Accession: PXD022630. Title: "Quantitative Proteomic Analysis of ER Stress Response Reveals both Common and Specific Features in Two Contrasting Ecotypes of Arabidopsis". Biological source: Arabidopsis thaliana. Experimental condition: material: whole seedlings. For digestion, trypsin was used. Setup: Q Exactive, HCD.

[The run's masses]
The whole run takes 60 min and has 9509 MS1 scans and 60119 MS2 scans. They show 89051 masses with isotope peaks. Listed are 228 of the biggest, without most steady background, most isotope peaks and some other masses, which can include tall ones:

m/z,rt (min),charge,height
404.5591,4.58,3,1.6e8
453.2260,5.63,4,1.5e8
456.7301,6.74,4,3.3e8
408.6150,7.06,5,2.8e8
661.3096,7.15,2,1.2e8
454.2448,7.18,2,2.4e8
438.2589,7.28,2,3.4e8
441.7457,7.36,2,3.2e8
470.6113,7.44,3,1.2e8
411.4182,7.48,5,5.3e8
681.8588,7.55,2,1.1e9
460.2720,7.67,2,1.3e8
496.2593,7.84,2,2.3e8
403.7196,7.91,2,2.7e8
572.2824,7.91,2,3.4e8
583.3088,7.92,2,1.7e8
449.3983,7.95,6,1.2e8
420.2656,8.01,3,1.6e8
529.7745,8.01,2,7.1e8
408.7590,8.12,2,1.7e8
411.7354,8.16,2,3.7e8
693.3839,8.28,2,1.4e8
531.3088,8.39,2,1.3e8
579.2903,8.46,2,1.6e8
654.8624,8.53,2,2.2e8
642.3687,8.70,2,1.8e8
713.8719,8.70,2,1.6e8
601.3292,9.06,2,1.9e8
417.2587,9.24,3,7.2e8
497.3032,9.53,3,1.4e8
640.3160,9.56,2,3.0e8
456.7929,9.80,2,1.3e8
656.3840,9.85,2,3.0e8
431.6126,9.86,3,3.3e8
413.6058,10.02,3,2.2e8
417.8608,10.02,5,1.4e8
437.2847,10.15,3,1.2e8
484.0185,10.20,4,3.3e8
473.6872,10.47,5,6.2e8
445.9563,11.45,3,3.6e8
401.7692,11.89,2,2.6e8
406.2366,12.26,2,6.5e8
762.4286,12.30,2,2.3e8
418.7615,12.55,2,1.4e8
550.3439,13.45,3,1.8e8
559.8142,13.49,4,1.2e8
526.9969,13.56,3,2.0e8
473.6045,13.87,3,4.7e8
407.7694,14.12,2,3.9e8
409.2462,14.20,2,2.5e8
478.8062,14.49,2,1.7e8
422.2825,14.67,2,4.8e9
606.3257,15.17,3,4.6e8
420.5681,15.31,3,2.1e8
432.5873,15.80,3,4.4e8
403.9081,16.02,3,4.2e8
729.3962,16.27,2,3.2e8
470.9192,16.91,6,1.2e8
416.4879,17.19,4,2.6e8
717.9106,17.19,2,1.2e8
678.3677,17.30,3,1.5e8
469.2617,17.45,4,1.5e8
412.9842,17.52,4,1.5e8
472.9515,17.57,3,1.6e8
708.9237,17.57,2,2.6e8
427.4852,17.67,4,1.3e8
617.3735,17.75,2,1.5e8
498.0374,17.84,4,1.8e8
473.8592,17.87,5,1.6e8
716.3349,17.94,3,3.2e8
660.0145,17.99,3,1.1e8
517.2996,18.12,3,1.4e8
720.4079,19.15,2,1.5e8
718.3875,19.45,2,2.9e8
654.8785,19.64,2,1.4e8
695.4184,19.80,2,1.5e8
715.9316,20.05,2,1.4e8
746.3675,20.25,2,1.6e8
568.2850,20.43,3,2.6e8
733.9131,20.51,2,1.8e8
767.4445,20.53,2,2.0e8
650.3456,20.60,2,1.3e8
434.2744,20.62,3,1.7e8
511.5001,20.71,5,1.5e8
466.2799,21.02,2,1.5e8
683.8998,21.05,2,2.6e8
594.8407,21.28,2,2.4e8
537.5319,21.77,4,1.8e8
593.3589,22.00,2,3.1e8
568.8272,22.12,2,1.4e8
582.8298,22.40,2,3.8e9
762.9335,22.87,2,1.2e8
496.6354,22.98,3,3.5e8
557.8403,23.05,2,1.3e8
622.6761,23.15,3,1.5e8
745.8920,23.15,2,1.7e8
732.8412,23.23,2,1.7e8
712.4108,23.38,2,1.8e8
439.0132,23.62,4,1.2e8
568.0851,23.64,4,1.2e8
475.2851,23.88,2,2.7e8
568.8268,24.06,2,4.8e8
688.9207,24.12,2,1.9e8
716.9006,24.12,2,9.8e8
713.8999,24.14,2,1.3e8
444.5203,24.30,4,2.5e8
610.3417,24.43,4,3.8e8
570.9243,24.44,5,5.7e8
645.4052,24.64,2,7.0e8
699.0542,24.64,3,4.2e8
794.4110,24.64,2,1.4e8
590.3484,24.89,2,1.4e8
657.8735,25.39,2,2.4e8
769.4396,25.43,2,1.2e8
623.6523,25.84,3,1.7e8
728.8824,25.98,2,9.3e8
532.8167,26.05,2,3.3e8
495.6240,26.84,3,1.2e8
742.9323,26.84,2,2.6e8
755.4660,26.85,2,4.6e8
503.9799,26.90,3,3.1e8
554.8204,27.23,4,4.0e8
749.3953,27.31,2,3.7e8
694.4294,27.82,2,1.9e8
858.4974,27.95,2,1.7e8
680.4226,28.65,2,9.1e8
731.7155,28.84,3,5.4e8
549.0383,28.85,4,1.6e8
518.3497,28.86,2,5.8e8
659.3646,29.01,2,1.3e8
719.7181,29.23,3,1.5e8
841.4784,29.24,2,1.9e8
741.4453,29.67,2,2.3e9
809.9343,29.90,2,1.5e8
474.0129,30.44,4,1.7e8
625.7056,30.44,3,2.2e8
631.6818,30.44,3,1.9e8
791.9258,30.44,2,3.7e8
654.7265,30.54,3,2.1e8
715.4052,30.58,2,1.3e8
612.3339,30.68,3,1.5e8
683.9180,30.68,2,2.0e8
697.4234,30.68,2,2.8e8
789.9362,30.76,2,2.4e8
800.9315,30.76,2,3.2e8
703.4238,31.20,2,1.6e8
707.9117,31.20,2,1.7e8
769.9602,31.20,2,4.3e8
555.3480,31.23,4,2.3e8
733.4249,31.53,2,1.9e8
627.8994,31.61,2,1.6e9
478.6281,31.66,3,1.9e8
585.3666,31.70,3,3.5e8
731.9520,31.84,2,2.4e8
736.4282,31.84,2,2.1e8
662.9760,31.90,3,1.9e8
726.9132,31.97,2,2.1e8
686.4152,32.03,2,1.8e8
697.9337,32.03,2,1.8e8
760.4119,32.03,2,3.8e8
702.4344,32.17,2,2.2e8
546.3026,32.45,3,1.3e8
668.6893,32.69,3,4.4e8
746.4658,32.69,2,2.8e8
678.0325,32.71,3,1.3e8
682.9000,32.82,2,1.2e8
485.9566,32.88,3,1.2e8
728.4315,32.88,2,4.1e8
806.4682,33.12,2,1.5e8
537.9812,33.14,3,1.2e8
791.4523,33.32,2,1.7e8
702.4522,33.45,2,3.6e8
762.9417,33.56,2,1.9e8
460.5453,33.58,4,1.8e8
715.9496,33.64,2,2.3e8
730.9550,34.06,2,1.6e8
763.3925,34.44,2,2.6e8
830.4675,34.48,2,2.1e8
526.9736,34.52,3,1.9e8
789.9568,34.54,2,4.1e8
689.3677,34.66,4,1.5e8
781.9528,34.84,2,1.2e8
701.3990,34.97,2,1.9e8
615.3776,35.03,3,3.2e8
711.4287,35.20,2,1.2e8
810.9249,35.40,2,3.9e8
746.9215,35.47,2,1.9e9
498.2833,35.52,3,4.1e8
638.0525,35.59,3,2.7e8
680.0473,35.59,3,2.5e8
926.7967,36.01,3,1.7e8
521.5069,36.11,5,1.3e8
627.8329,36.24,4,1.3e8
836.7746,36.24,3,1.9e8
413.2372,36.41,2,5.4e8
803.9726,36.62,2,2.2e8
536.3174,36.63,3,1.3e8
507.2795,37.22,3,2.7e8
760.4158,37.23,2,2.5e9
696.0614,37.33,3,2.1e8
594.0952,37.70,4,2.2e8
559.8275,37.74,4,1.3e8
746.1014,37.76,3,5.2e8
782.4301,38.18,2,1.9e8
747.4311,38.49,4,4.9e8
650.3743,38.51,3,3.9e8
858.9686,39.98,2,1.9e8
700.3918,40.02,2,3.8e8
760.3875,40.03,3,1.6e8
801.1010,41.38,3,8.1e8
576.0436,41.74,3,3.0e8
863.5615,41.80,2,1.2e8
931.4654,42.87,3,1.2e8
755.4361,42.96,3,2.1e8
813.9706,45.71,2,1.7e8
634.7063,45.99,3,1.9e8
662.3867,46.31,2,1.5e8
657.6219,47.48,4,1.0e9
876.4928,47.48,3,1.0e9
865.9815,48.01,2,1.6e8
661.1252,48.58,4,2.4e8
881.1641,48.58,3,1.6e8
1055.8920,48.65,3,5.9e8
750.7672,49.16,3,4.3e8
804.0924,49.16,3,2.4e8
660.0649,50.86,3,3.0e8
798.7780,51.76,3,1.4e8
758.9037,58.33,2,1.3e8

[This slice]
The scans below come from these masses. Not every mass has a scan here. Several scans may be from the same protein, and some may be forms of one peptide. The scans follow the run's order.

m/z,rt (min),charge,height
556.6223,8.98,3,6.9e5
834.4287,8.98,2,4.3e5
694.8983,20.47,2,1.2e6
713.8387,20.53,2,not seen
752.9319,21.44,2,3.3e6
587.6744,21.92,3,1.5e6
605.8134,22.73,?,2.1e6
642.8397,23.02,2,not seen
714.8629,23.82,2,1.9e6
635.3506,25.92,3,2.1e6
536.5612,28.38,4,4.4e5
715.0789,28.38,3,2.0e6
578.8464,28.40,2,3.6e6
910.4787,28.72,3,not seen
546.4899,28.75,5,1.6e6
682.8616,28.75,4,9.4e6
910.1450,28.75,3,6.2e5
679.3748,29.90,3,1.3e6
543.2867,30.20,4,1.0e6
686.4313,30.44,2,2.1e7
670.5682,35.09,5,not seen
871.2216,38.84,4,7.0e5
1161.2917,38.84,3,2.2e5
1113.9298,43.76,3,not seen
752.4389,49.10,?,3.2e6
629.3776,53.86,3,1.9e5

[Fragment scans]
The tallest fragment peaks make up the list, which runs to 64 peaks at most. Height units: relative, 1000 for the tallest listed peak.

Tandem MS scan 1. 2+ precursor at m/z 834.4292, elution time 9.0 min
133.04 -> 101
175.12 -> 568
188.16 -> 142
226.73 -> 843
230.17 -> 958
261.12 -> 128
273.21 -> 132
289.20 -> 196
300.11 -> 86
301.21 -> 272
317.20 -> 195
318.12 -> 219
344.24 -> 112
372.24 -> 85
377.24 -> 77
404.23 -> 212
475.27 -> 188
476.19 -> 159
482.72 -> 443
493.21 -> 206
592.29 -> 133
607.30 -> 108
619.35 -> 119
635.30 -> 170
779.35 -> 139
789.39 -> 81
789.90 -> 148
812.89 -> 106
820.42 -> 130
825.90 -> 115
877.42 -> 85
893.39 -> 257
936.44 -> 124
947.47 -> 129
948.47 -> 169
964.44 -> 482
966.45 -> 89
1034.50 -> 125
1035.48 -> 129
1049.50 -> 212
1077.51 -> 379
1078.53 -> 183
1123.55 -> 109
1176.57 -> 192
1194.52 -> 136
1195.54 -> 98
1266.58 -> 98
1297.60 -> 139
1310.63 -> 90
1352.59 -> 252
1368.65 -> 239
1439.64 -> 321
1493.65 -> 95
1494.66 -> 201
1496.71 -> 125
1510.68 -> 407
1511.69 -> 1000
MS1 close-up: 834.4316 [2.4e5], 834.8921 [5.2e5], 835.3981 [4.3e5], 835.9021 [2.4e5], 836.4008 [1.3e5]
Potential peptides:
  (tmt)-AASSSSAGSNPYIAR 0.99
Source protein: GLABRA2 expression modulator (GEM, Q8S8F8)
Assigned peaks: 175.12 y1+; 230.17 whole tag; 273.21 a1+; 301.21 b1+; 344.24 a2+; 372.24 b2+; 619.35 y5+; 820.42 y7+; 1049.50 b10+

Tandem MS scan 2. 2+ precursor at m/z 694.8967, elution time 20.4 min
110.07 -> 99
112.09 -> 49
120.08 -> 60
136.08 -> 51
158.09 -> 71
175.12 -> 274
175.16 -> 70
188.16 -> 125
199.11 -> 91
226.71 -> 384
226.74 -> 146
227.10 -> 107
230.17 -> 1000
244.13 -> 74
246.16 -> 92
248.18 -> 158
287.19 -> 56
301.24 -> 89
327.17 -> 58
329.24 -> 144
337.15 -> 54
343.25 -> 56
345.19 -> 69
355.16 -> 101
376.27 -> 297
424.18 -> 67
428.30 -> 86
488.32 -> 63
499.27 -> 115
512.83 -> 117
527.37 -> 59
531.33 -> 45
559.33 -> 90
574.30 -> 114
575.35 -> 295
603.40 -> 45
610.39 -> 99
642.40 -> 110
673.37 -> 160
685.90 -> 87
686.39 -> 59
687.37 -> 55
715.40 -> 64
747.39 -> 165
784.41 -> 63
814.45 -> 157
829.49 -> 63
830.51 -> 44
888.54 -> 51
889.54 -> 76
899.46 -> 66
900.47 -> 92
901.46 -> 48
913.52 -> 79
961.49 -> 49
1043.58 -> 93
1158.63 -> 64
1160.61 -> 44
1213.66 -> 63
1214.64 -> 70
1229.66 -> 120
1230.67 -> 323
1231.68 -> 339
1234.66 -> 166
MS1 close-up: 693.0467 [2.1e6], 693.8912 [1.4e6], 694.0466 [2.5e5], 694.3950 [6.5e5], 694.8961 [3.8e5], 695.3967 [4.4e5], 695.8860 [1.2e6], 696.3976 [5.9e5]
Potential peptides:
  (tmt)-VVVDGN(deam)VITSR 0.99
Source protein: Protein DJ-1 homolog A (DJ1A, Q9FPF0)
Assigned peaks: 112.09 imm. R-NH3; 158.09 y1-NH3+; 175.12 y1+; 230.17 whole tag; 301.24 a1+; 329.24 b1+; 345.19 y3-H2O+; 428.30 b2+; 527.37 b3+; 575.35 y5+; 642.40 b4+; 673.37 y6-NH3+; 685.90 parent-H2O++; 686.39 parent-NH3++; 747.39 y7+; 814.45 b6+; 913.52 b7+; 961.49 y9+; 1214.64 b10+

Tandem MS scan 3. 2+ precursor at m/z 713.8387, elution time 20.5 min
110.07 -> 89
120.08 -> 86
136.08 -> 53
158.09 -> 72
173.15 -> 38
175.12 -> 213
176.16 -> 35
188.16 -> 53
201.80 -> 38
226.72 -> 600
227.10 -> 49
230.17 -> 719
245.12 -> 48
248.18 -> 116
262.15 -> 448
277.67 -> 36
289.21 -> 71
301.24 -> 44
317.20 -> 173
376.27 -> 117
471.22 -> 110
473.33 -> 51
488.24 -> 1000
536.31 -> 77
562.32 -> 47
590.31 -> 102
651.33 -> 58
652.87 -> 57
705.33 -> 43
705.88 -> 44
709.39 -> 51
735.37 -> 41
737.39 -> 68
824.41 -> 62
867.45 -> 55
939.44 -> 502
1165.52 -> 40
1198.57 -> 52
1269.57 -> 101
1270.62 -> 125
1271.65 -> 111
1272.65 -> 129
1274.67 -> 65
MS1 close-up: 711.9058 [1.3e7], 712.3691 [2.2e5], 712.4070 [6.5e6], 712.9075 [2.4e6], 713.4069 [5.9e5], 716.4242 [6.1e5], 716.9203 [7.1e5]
Potential peptides:
  (tmt)-SWSFSDPESR 0.99
Source protein: Uncharacterized protein (At3g13910, A0A1I9LQ26)
Assigned peaks: 120.08 imm. F; 158.09 y1-NH3+; 175.12 y1+; 227.10 internal PE; 230.17 whole tag; 245.12 y2-NH3+; 262.15 y2+; 289.21 a1+; 317.20 b1+; 471.22 y4-NH3+; 488.24 y4+; 562.32 a3+; 590.31 b3+; 705.33 parent-NH3++; 709.39 a4+; 737.39 b4+; 824.41 b5+; 939.44 b6+; 1165.52 b8+

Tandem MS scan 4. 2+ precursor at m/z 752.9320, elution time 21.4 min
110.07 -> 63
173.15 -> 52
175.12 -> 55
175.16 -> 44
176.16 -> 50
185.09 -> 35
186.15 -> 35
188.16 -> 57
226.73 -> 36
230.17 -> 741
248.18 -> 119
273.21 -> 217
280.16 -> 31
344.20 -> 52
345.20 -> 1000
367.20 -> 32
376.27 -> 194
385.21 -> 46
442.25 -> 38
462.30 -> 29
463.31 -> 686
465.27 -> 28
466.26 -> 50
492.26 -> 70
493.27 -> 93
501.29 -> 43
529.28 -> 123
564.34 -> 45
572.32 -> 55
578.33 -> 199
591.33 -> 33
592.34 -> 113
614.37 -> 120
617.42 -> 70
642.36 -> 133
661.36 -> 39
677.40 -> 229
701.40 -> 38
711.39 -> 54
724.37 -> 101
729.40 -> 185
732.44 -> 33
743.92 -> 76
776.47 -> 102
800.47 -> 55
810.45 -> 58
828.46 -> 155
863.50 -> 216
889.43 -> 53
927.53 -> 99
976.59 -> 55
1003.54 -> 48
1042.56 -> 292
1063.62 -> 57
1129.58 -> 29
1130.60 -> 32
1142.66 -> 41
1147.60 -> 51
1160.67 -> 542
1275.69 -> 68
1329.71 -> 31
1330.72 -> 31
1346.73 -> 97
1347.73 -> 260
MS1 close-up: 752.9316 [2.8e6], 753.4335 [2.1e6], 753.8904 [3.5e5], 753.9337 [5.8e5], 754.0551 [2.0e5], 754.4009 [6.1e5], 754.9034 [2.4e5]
Potential peptides:
  (tmt)-DPSLSVVDSK(tmt) 0.99
Source protein: GLABRA2 expression modulator (GEM, Q8S8F8)
Assigned peaks: 185.09 internal PS; 230.17 whole tag; 345.20 b1+; 376.27 y1+; 385.21 internal PSLS; 442.25 b2+; 463.31 y2+; 501.29 a3+; 529.28 b3+; 572.32 y9-NH3++; 578.33 y3+; 614.37 a4+; 642.36 b4+; 677.40 y4+; 701.40 a5+; 711.39 b5-H2O+; 729.40 b5+; 743.92 parent-H2O++; 776.47 y5+; 800.47 a6+; 810.45 b6-H2O+; 828.46 b6+; 863.50 y6+; 927.53 b7+; 976.59 y7+; 1042.56 b8+; 1063.62 y8+; 1129.58 b9+; 1142.66 y9-H2O+; 1160.67 y9+

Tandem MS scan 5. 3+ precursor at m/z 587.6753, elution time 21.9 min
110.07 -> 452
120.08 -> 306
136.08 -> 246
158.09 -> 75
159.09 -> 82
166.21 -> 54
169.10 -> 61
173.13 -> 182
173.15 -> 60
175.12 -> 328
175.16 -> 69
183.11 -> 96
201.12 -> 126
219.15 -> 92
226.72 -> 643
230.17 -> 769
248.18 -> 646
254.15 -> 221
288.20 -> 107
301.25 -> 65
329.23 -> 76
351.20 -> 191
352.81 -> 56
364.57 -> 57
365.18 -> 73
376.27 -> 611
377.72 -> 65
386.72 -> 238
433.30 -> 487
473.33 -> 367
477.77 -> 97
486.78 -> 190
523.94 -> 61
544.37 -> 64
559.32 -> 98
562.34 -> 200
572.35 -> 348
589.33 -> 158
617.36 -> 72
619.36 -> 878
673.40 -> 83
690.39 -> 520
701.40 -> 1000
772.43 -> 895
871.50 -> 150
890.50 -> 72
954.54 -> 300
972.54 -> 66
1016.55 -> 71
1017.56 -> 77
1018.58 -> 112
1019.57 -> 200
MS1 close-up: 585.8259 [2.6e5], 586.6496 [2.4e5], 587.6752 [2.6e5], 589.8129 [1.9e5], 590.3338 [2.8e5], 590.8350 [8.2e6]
Potential peptides:
  (tmt)-AATVEAVTVAGEGK(tmt) 0.99
Source protein: DM2 domain-containing protein (At1g31760, A0A178W7A8)
Assigned peaks: 173.13 internal TV-CO; 183.11 internal TV-H2O; 201.12 internal TV; 230.17 whole tag; 376.27 y1+; 386.72 y6-NH3++; 433.30 y2+; 486.78 y8-NH3++; 544.37 a4+; 562.34 y3+; 572.35 b4+; 619.36 y4+; 673.40 a5+; 690.39 y5+; 701.40 b5+; 772.43 b6+; 871.50 b7+; 890.50 y7+; 954.54 b8-H2O+; 972.54 b8+

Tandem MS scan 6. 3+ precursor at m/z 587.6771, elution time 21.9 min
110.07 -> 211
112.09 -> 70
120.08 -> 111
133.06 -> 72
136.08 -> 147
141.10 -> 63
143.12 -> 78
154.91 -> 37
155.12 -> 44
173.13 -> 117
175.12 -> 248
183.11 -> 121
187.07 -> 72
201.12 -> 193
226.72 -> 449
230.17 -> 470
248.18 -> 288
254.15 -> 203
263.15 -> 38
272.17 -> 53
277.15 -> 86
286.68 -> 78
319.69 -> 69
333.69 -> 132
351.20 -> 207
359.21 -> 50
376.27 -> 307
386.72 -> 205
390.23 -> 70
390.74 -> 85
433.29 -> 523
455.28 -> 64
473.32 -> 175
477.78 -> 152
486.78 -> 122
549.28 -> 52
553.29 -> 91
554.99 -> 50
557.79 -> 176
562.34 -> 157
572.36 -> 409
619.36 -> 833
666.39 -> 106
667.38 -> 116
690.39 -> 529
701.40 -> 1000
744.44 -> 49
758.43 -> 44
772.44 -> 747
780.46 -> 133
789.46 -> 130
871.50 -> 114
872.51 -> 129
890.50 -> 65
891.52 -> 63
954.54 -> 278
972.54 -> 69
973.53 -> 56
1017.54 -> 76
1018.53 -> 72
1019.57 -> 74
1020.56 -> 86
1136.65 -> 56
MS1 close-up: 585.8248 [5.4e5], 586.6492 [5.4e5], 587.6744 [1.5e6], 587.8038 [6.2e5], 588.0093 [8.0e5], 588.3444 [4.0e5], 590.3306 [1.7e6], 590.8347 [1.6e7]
The same precursor as scan 5 and at about the same time. Shared peaks include scan 5's b7+, b8+, y1+, y2+, y3+, y4+, y5+ and y7+.
Potential peptides:
  (tmt)-AATVEAVTVAGEGK(tmt) 0.99
Source protein: DM2 domain-containing protein (At1g31760, A0A178W7A8)
Assigned peaks: 173.13 internal TV-CO; 183.11 internal TV-H2O; 187.07 internal GE; 201.12 internal TV; 230.17 whole tag; 376.27 y1+; 386.72 y6-NH3++; 433.29 y2+; 455.28 b3-H2O+; 486.78 y8-NH3++; 562.34 y3+; 572.36 b4+; 619.36 y4+; 690.39 y5+; 701.40 b5+; 744.44 a6+; 772.44 b6+; 789.46 y6+; 871.50 b7+; 872.51 y7-H2O+; 890.50 y7+; 891.52 y7+ isotope; 954.54 b8-H2O+; 972.54 b8+

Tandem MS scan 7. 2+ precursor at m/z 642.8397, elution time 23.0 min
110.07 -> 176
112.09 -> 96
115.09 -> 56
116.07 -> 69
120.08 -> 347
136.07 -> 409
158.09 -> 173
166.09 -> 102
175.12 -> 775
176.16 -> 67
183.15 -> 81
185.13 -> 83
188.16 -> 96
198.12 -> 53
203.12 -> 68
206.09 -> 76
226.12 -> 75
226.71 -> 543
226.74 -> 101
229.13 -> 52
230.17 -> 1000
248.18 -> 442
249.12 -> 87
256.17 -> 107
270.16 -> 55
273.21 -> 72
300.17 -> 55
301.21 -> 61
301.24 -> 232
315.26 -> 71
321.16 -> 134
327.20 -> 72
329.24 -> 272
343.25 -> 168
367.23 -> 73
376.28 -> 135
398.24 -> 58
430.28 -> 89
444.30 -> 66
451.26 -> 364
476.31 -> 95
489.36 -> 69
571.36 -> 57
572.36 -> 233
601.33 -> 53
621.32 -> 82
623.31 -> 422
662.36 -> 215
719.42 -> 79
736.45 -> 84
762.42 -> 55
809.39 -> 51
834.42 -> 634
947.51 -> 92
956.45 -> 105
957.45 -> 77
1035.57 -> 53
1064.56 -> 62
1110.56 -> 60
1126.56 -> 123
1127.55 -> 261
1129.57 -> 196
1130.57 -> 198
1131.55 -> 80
Potential peptides:
  (tmt)-VFAN(deam)GDIYR 0.99
Source protein: Methionine--tRNA ligase, chloroplastic/mitochondrial (OVA1, Q9M2T9)
Assigned peaks: 112.09 imm. R-NH3; 120.08 imm. F; 136.07 imm. Y; 158.09 y1-NH3+; 175.12 y1+; 230.17 whole tag; 301.24 a1+; 321.16 y2-NH3+; 329.24 b1+; 451.26 y3+; 476.31 b2+; 623.31 y5+; 662.36 b4+; 834.42 b6+; 947.51 b7+; 956.45 y8+; 957.45 y8+ isotope; 1110.56 b8+

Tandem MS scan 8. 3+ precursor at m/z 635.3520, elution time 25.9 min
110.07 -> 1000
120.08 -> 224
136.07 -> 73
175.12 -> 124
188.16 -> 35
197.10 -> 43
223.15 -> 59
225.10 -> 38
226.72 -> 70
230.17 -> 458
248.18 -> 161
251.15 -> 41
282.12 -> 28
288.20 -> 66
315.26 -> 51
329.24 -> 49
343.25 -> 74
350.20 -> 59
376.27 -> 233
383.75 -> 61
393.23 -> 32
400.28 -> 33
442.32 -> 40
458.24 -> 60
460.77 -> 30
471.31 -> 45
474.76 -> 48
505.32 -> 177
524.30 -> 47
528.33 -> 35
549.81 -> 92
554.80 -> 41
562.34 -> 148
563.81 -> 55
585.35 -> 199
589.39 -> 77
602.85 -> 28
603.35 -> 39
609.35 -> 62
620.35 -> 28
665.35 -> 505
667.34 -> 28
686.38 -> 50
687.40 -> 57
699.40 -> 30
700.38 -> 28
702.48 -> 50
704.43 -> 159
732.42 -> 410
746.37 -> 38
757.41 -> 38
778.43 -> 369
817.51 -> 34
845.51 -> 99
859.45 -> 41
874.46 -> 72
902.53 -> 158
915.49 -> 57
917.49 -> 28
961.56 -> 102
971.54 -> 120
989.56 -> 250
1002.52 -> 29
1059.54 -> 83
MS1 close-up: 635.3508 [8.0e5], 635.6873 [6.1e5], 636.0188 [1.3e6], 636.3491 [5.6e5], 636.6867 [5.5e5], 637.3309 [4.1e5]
Potential peptides:
  (tmt)-VIFITGTDEHGEK(tmt) 0.99
Source protein: Methionine--tRNA ligase, chloroplastic/mitochondrial (OVA1, Q9M2T9)
Assigned peaks: 110.07 imm. H; 120.08 imm. F; 230.17 whole tag; 329.24 b1+; 350.20 y4++; 376.27 y1+; 442.32 b2+; 505.32 y2+; 562.34 y3+; 589.39 b3+; 699.40 y4+; 700.38 b11++; 702.48 b4+

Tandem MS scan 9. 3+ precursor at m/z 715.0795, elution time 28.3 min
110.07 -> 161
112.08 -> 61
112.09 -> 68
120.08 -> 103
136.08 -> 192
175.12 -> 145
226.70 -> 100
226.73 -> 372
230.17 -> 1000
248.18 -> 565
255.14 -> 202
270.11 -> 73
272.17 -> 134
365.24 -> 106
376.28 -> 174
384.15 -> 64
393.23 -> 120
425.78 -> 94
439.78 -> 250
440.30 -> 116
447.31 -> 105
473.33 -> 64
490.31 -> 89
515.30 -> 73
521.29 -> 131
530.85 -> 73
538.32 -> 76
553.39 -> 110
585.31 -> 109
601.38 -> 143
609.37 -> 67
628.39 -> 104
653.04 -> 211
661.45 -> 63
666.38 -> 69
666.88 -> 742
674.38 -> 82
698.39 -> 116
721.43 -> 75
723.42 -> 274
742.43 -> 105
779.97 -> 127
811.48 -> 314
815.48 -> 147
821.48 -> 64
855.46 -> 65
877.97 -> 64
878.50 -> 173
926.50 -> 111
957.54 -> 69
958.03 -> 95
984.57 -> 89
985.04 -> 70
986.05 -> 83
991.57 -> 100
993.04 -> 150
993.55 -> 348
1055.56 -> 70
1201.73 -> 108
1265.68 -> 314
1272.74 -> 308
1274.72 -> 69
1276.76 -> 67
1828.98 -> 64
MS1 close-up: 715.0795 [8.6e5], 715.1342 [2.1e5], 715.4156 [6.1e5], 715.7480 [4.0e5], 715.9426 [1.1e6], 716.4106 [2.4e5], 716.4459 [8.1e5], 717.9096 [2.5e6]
Potential peptides:
  (tmt)-YQK(tmt)PLEDILAQNPR 0.99
Source protein: Methionine--tRNA ligase, chloroplastic/mitochondrial (OVA1, Q9M2T9)
Assigned peaks: 112.09 imm. R-NH3; 136.08 imm. Y; 175.12 y1+; 230.17 whole tag; 255.14 y2-NH3+; 272.17 y2+; 365.24 a1+; 393.23 b1+; 439.78 b3++; 521.29 b2+; 585.31 y5+; 609.37 b6++; 666.88 b7++; 698.39 y6+; 723.42 b8++; 779.97 b9++; 811.48 y7+; 815.48 b10++; 926.50 y8+; 985.04 b13++; 1055.56 y9+; 1265.68 y11+

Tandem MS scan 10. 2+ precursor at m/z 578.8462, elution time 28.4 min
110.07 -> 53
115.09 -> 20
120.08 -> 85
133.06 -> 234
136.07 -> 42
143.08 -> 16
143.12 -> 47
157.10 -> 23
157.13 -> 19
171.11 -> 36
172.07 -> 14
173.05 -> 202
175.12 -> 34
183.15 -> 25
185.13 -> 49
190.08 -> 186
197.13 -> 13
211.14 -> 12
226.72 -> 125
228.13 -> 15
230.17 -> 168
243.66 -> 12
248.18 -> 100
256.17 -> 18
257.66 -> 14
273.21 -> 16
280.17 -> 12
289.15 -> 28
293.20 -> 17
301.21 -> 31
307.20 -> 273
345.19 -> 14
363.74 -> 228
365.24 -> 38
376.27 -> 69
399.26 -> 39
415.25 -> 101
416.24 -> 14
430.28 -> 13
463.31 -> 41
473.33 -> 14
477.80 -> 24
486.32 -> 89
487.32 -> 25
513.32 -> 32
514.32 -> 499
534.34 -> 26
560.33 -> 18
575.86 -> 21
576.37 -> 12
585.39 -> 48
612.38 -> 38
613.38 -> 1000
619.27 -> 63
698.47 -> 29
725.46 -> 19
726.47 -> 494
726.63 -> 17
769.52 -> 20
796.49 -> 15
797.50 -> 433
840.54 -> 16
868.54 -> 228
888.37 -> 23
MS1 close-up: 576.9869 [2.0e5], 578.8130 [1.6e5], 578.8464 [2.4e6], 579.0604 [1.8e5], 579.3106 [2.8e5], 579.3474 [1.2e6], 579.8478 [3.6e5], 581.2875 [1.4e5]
Potential peptides:
  (tmt)-ANVVIAAVGN 0.99
Source protein: Protein DJ-1 homolog A (DJ1A, Q9FPF0)
Assigned peaks: 115.09 internal AA-CO; 133.06 y1+; 143.08 internal AA; 143.12 internal AV-CO; 157.10 internal VG; 157.13 internal IA-CO; 171.11 internal AV; 172.07 y2-H2O+; 173.05 y2-NH3+; 185.13 internal IA; 190.08 y2+; 228.13 internal AVG; 230.17 whole tag; 256.17 internal IAA; 273.21 a1+; 289.15 y3+; 301.21 b1+; 415.25 b2+; 416.24 b2+ isotope; 486.32 a3+; 487.32 a3+ isotope; 514.32 b3+; 585.39 a4+; 613.38 b4+; 698.47 a5+; 726.47 b5+; 769.52 a6+; 797.50 b6+; 840.54 a7+; 868.54 b7+

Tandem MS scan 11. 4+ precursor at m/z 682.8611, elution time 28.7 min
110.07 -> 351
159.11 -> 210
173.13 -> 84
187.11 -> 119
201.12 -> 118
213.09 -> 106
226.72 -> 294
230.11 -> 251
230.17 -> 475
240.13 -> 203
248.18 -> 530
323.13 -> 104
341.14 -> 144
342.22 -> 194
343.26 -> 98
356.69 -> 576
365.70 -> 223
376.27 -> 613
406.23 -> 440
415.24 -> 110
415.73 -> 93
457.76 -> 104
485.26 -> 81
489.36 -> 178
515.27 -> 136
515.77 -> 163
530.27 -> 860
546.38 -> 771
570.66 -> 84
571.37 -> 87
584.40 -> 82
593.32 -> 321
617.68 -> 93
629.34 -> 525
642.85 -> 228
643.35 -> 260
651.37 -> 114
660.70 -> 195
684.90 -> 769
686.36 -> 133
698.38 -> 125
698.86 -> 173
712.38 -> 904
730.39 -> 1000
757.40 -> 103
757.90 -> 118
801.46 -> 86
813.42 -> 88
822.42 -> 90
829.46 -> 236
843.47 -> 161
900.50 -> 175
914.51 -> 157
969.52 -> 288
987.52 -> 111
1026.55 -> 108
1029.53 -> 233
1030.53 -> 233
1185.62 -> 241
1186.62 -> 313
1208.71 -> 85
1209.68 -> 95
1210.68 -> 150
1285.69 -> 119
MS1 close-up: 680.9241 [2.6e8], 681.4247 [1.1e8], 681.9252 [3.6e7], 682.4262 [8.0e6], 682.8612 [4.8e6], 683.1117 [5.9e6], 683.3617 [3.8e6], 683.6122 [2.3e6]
Potential peptides:
  (tmt)-GGADVTVASVETQVGVDAC(cam)HGIK(tmt) 0.99
Source protein: Protein DJ-1 homolog A (DJ1A, Q9FPF0)
Assigned peaks: 110.07 imm. H; 159.11 internal SV-CO; 173.13 internal VT-CO; 187.11 internal SV; 201.12 internal VT; 230.11 internal TQ; 230.17 whole tag; 342.22 y4++; 376.27 y1+; 457.76 y6++; 489.36 y2+; 515.27 y7++; 515.77 y7++ isotope; 530.27 b4+; 546.38 y3+; 593.32 y9++; 629.34 b5+; 642.85 y10++; 643.35 y10++ isotope; 712.38 b6-H2O+; 730.39 b6+; 757.40 y12++; 757.90 y12++ isotope; 801.46 a7+; 829.46 b7+; 843.47 y5+; 900.50 b8+; 914.51 y6+; 969.52 b9-H2O+; 987.52 b9+; 1029.53 y7+; 1030.53 y7+ isotope; 1185.62 y9+; 1186.62 y9+ isotope

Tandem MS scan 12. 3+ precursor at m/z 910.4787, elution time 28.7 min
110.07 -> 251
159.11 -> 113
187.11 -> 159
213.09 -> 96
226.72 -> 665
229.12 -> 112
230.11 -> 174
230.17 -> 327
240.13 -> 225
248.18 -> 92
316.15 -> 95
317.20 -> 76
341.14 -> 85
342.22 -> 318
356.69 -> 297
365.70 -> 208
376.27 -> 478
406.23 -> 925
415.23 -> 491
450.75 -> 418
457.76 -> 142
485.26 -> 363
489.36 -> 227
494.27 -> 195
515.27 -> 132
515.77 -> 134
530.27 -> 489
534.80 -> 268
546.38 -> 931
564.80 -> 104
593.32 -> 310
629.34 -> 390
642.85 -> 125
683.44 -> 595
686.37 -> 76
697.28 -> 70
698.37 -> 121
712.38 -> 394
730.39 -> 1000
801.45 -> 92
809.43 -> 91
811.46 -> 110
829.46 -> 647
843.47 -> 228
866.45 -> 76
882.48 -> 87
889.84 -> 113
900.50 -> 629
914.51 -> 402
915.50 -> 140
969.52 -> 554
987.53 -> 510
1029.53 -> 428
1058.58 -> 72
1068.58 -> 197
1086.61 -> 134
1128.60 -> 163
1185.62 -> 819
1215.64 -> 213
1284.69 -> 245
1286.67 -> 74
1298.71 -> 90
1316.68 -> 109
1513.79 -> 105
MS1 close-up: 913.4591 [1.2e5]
Potential peptides:
  (tmt)-GGADVTVASVETQVGVDAC(cam)HGIK(tmt) selected as M+1 0.98
Source protein: Protein DJ-1 homolog A (DJ1A, Q9FPF0)
Assigned peaks: 110.07 imm. H; 159.11 internal SV-CO; 187.11 internal SV; 229.12 internal VE; 230.11 internal TQ; 230.17 whole tag; 316.15 internal DVT; 342.22 y4++; 376.27 y1+; 457.76 y6++; 489.36 y2+; 515.27 y7++; 515.77 y7++ isotope; 530.27 b4+; 546.38 y3+; 564.80 y8++; 593.32 y9++; 629.34 b5+; 642.85 y10++; 683.44 y4+; 712.38 b6-H2O+; 730.39 b6+; 801.45 a7+; 829.46 b7+; 843.47 y5+; 882.48 b8-H2O+; 900.50 b8+; 914.51 y6+; 969.52 b9-H2O+; 987.53 b9+; 1029.53 y7+; 1068.58 b10-H2O+; 1128.60 y8+; 1185.62 y9+; 1215.64 b11+; 1284.69 y10+; 1316.68 b12+; 1513.79 y12+

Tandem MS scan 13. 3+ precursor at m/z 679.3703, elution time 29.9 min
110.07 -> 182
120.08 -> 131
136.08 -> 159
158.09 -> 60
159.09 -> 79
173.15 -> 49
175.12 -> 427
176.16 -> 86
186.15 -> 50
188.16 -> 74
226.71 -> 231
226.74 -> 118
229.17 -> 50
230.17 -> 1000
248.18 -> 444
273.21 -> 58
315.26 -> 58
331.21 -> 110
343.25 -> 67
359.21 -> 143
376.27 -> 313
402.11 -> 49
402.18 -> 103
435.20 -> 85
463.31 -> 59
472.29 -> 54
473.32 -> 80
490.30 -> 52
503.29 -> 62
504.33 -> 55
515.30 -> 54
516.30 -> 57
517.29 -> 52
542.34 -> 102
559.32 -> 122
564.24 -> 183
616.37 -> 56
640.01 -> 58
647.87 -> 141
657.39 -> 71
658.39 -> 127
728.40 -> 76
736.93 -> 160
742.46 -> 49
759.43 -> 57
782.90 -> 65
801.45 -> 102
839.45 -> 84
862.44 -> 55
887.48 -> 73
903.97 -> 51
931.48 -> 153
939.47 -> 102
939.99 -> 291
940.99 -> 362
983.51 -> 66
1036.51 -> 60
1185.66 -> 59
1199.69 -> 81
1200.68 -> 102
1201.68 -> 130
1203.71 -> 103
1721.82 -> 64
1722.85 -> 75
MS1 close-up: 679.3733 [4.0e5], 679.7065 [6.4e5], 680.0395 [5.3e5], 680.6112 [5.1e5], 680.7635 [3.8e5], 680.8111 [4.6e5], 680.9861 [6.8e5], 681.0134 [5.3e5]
Potential peptides:
  (tmt)-ELSVTQIK(tmt)DEMER 0.99
Source protein: Protein PSK SIMULATOR 3 (PSI3, P0DO24)
Assigned peaks: 158.09 y1-NH3+; 175.12 y1+; 230.17 whole tag; 331.21 a1+; 359.21 b1+; 435.20 y3+; 472.29 b2+; 559.32 b3+; 564.24 y4+; 658.39 b4+; 728.40 b9-NH3++; 736.93 b9++; 759.43 b5+; 782.90 y11++; 801.45 b10++; 839.45 y12++; 887.48 b6+; 931.48 b12++; 1036.51 y6+

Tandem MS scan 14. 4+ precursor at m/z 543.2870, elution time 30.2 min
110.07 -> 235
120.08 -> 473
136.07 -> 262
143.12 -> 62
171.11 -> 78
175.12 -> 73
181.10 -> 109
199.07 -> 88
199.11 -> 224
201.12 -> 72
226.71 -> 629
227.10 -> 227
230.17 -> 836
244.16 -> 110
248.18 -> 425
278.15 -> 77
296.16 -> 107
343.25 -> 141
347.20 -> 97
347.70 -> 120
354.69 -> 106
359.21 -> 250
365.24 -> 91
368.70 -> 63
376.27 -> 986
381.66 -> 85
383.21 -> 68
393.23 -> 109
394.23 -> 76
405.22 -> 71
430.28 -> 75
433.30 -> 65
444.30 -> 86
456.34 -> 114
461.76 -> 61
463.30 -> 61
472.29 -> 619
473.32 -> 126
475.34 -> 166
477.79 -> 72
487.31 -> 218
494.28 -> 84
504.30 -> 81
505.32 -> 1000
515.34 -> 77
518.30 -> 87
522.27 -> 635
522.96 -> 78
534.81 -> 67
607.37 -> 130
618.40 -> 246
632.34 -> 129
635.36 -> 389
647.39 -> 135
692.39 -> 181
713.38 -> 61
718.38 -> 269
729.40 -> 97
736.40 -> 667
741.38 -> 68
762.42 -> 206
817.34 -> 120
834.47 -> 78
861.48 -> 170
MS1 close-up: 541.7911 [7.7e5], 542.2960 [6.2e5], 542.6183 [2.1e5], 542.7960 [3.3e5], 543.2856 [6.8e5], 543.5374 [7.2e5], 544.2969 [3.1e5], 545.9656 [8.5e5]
Potential peptides:
  (tmt)-YEITPPTMSSSEIEK(tmt) 0.99
Source protein: hypothetical protein (At2g41380, A0A178VRY6)
Assigned peaks: 136.07 imm. Y; 171.11 internal TP-CO; 181.10 internal TP-H2O; 199.11 internal TP; 230.17 whole tag; 244.16 y2-H2O++; 278.15 internal TPP-H2O; 296.16 internal TPP; 365.24 a1+; 376.27 y1+; 393.23 b1+; 487.31 y2-H2O+; 494.28 a2+; 505.32 y2+; 522.27 b2+; 607.37 a3+; 618.40 y3+; 635.36 b3+; 736.40 b4+; 834.47 y5+

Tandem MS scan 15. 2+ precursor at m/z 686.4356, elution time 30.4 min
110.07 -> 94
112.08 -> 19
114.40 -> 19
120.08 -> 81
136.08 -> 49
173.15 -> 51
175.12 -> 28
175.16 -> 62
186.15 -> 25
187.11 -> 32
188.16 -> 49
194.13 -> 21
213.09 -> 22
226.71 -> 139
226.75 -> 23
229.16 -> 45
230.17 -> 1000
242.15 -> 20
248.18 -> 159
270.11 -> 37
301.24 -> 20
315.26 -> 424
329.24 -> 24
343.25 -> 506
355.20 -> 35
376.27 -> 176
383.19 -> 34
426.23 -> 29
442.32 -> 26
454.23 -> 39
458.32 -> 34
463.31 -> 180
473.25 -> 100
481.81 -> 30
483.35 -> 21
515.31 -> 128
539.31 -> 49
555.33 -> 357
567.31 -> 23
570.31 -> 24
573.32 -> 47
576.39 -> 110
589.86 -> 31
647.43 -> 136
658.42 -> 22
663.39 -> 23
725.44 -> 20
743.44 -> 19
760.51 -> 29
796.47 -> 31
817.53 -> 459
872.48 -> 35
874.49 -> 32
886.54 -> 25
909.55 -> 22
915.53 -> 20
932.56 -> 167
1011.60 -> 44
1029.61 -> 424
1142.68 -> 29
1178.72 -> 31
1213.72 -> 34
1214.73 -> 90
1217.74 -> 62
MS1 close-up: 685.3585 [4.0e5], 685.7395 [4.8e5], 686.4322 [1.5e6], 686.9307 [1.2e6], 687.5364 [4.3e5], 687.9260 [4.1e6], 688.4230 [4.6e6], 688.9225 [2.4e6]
Potential peptides:
  (tmt)-LPN(deam)GLALSK(tmt) 0.90
Source protein: Protein STRICTOSIDINE SYNTHASE-LIKE 8 (SSL8, Q9M1J7)
Assigned peaks: 213.09 internal PN(deam); 230.17 whole tag; 242.15 internal GLA; 270.11 internal PN(deam)G; 315.26 a1+; 343.25 b1+; 376.27 y1+; 383.19 internal PN(deam)GL; 454.23 internal PN(deam)GLA; 463.31 y2+; 515.31 y8++; 555.33 b3+; 567.31 internal PN(deam)GLAL; 576.39 y3+; 647.43 y4+; 725.44 b5+; 760.51 y5+; 796.47 b6+; 817.53 y6+; 909.55 b7+; 915.53 y7-NH3+; 932.56 y7+; 1011.60 y8-H2O+; 1029.61 y8+

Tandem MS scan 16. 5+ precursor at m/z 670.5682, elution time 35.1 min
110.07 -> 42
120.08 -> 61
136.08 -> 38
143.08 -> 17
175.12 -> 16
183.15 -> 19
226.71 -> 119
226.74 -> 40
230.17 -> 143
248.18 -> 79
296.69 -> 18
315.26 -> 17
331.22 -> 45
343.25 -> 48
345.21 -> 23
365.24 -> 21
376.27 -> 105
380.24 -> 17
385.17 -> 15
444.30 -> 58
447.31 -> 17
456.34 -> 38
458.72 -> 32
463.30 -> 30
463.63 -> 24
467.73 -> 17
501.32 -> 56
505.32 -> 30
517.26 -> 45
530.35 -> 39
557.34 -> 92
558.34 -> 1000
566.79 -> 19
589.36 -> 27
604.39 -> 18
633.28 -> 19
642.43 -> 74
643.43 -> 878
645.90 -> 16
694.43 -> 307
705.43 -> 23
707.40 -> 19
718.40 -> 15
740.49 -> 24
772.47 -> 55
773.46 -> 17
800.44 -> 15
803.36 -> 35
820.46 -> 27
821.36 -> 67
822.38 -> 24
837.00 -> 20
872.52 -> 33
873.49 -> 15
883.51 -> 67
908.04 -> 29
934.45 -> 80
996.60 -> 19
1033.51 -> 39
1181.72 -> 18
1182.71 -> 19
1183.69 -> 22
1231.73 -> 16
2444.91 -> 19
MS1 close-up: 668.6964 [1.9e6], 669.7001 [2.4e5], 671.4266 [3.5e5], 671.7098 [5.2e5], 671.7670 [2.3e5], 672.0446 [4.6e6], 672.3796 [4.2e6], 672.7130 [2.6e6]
Potential peptides:
  (tmt)-NC(cam)ESTLVVDSTVAAEGVPLK(tmt)DTVEK(tmt) 0.99
Source protein: Methionine--tRNA ligase, chloroplastic/mitochondrial (OVA1, Q9M2T9)
Assigned peaks: 143.08 internal AA; 230.17 whole tag; 376.27 y1+; 463.30 y8+++; 463.63 y8+++ isotope; 505.32 y2+; 558.34 y11+++; 589.36 y6++; 604.39 y3+; 633.28 b3+; 645.90 y7++; 694.43 y8++; 705.43 y4+; 772.47 y10++; 803.36 b5-H2O+; 820.46 y5+; 821.36 b5+; 837.00 y11++; 872.52 y12++; 908.04 y13++; 934.45 b6+; 1033.51 b7+

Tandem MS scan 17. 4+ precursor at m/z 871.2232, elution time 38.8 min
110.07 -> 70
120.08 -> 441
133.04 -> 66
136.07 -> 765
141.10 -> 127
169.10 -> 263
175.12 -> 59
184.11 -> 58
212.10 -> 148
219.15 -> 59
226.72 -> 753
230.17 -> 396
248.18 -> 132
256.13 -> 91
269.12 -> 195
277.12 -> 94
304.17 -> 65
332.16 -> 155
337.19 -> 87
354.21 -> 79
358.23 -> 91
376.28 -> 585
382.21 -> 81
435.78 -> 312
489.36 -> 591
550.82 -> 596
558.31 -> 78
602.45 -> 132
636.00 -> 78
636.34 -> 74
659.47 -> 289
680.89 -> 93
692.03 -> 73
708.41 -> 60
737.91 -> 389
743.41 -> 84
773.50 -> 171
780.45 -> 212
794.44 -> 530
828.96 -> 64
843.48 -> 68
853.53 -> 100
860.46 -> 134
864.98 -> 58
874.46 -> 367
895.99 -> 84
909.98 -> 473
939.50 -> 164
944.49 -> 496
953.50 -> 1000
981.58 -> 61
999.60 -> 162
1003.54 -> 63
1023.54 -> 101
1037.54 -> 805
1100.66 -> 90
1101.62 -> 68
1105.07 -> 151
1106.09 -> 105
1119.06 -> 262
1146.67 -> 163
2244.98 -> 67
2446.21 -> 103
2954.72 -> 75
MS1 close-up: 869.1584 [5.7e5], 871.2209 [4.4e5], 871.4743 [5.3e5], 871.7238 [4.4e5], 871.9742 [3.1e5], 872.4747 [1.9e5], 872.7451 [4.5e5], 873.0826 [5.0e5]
Potential peptides:
  (tmt)-QAEANK(tmt)PYGGIC(cam)ASPAYVFEPNGLLK(tmt) 0.99
Source protein: Protein DJ-1 homolog A (DJ1A, Q9FPF0)
Assigned peaks: 120.08 imm. F; 133.04 imm. C(cam); 136.07 imm. Y; 141.10 internal PA-CO; 169.10 internal PA; 184.11 internal PN-CO; 212.10 internal PN; 230.17 whole tag; 256.13 internal ASP; 269.12 internal PNG; 277.12 internal FE; 332.16 internal PAY; 358.23 b1+; 376.28 y1+; 382.21 internal PNGL; 435.78 y6++; 489.36 y2+; 550.82 b6++; 558.31 b3+; 602.45 y3+; 659.47 y4+; 680.89 b8++; 737.91 b10++; 773.50 y5+; 780.45 y12-NH3++; 794.44 b11++; 853.53 y6-NH3+; 874.46 b12++; 909.98 b13++; 939.50 y15-NH3++; 944.49 b14-H2O++; 953.50 b14++; 981.58 y7-H2O+; 999.60 y7+; 1037.54 b16++; 1100.66 b6+; 1119.06 b17++; 1146.67 y8+

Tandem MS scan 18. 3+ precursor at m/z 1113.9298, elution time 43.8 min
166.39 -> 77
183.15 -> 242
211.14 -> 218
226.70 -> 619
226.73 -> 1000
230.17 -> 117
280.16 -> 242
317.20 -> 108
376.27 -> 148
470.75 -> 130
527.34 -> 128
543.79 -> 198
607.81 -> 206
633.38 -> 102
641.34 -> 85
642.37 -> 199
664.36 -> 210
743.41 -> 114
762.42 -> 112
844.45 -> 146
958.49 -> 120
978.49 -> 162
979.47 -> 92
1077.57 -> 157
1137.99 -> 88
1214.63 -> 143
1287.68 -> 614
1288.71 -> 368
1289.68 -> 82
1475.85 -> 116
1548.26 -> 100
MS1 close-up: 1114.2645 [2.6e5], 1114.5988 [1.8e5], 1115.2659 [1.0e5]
Potential peptides:
  (tmt)-SPLDTTNQQLISEPLSVPIVTDEEQK(tmt) 0.99
Source protein: Protein PSK SIMULATOR 3 (PSI3, P0DO24)
Assigned peaks: 230.17 whole tag; 317.20 b1+; 376.27 y1+; 527.34 b3+; 633.38 y3+; 642.37 b4+; 743.41 b5+; 762.42 y4+; 844.45 b6+; 958.49 b7+; 978.49 y6+; 1077.57 y7+; 1214.63 b9+; 1287.68 y9+; 1288.71 y9+ isotope

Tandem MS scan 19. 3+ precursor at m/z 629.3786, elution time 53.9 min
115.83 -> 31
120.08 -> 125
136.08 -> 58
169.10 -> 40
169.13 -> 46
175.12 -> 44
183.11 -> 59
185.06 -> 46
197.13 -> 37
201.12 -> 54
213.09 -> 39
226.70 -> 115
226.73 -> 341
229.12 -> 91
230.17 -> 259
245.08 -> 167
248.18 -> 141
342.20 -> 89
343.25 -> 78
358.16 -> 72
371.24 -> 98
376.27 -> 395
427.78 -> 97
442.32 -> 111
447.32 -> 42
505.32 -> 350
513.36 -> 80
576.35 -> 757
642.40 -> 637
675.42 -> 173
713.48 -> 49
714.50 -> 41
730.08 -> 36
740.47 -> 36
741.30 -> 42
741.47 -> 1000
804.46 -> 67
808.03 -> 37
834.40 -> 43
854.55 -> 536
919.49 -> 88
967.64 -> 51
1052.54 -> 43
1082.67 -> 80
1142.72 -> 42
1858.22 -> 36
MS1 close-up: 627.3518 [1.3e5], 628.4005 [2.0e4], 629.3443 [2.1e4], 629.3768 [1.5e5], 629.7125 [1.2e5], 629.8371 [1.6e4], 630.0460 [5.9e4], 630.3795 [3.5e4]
Potential peptides:
  (tmt)-LVAEVLLDEVAEK(tmt) 0.99
Source protein: Protein DJ-1 homolog A (DJ1A, Q9FPF0)
Assigned peaks: 201.12 internal EV-CO; 229.12 internal EV; 230.17 whole tag; 245.08 internal DE; 342.20 internal EVL; 343.25 b1+; 358.16 internal LDE; 376.27 y1+; 442.32 b2+; 505.32 y2+; 513.36 b3+; 576.35 y3+; 642.40 b4+; 675.42 y4+; 713.48 a5+; 741.47 b5+; 804.46 y5+; 854.55 b6+; 919.49 y6+; 967.64 b7+; 1082.67 b8+

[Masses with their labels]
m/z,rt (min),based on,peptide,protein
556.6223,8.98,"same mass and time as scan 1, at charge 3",(tmt)-AASSSSAGSNPYIAR,GEM
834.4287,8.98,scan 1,(tmt)-AASSSSAGSNPYIAR,GEM
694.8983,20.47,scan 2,(tmt)-VVVDGN(deam)VITSR,DJ1A
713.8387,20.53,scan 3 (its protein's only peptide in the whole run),(tmt)-SWSFSDPESR,Uncharacterized protein (A0A1I9LQ26) (rests on one peptide)
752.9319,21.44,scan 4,(tmt)-DPSLSVVDSK(tmt),GEM
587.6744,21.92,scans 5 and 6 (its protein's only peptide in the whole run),(tmt)-AATVEAVTVAGEGK(tmt),DM2 domain-containing protein (A0A178W7A8) (rests on one peptide)
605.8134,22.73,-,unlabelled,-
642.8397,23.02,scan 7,(tmt)-VFAN(deam)GDIYR,OVA1
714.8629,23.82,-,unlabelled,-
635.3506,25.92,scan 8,(tmt)-VIFITGTDEHGEK(tmt),OVA1
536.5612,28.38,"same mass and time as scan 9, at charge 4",(tmt)-YQK(tmt)PLEDILAQNPR,OVA1
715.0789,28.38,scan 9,(tmt)-YQK(tmt)PLEDILAQNPR,OVA1
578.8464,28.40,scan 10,(tmt)-ANVVIAAVGN,DJ1A
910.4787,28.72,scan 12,(tmt)-GGADVTVASVETQVGVDAC(cam)HGIK(tmt) selected as M+1,DJ1A
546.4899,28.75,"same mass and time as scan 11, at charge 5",(tmt)-GGADVTVASVETQVGVDAC(cam)HGIK(tmt),DJ1A
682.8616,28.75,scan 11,(tmt)-GGADVTVASVETQVGVDAC(cam)HGIK(tmt),DJ1A
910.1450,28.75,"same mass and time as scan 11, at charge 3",(tmt)-GGADVTVASVETQVGVDAC(cam)HGIK(tmt),DJ1A
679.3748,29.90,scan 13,(tmt)-ELSVTQIK(tmt)DEMER,PSI3
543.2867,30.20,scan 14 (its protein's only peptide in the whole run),(tmt)-YEITPPTMSSSEIEK(tmt),hypothetical protein (A0A178VRY6) (rests on one peptide)
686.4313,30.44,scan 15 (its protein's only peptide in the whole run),(tmt)-LPN(deam)GLALSK(tmt),SSL8 (rests on one peptide)
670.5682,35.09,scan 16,(tmt)-NC(cam)ESTLVVDSTVAAEGVPLK(tmt)DTVEK(tmt),OVA1
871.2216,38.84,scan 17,(tmt)-QAEANK(tmt)PYGGIC(cam)ASPAYVFEPNGLLK(tmt),DJ1A
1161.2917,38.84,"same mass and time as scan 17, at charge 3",(tmt)-QAEANK(tmt)PYGGIC(cam)ASPAYVFEPNGLLK(tmt),DJ1A
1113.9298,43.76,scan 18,(tmt)-SPLDTTNQQLISEPLSVPIVTDEEQK(tmt),PSI3
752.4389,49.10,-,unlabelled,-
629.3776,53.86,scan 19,(tmt)-LVAEVLLDEVAEK(tmt),DJ1A

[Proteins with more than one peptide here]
- Scans 1 and 4: 2 peptides of GLABRA2 expression modulator (GEM, Q8S8F8). These scans cover residues 18-27 and 87-101 of its 299 residues.
- Scans 2, 10, 11, 12, 17 and 19: 5 peptides of Protein DJ-1 homolog A (DJ1A, Q9FPF0). These scans cover residues 31-53, 239-248, 260-272, 302-327 and 351-361 of its 392 residues.
- Scans 7, 8, 9 and 16: 4 peptides of Methionine--tRNA ligase, chloroplastic/mitochondrial (OVA1, Q9M2T9). These scans cover residues 109-121, 177-185, 233-246 and 436-460 of its 616 residues.
- Scans 13 and 18: 2 peptides of Protein PSK SIMULATOR 3 (PSI3, P0DO24). These scans cover residues 430-442 and 530-555 of its 649 residues.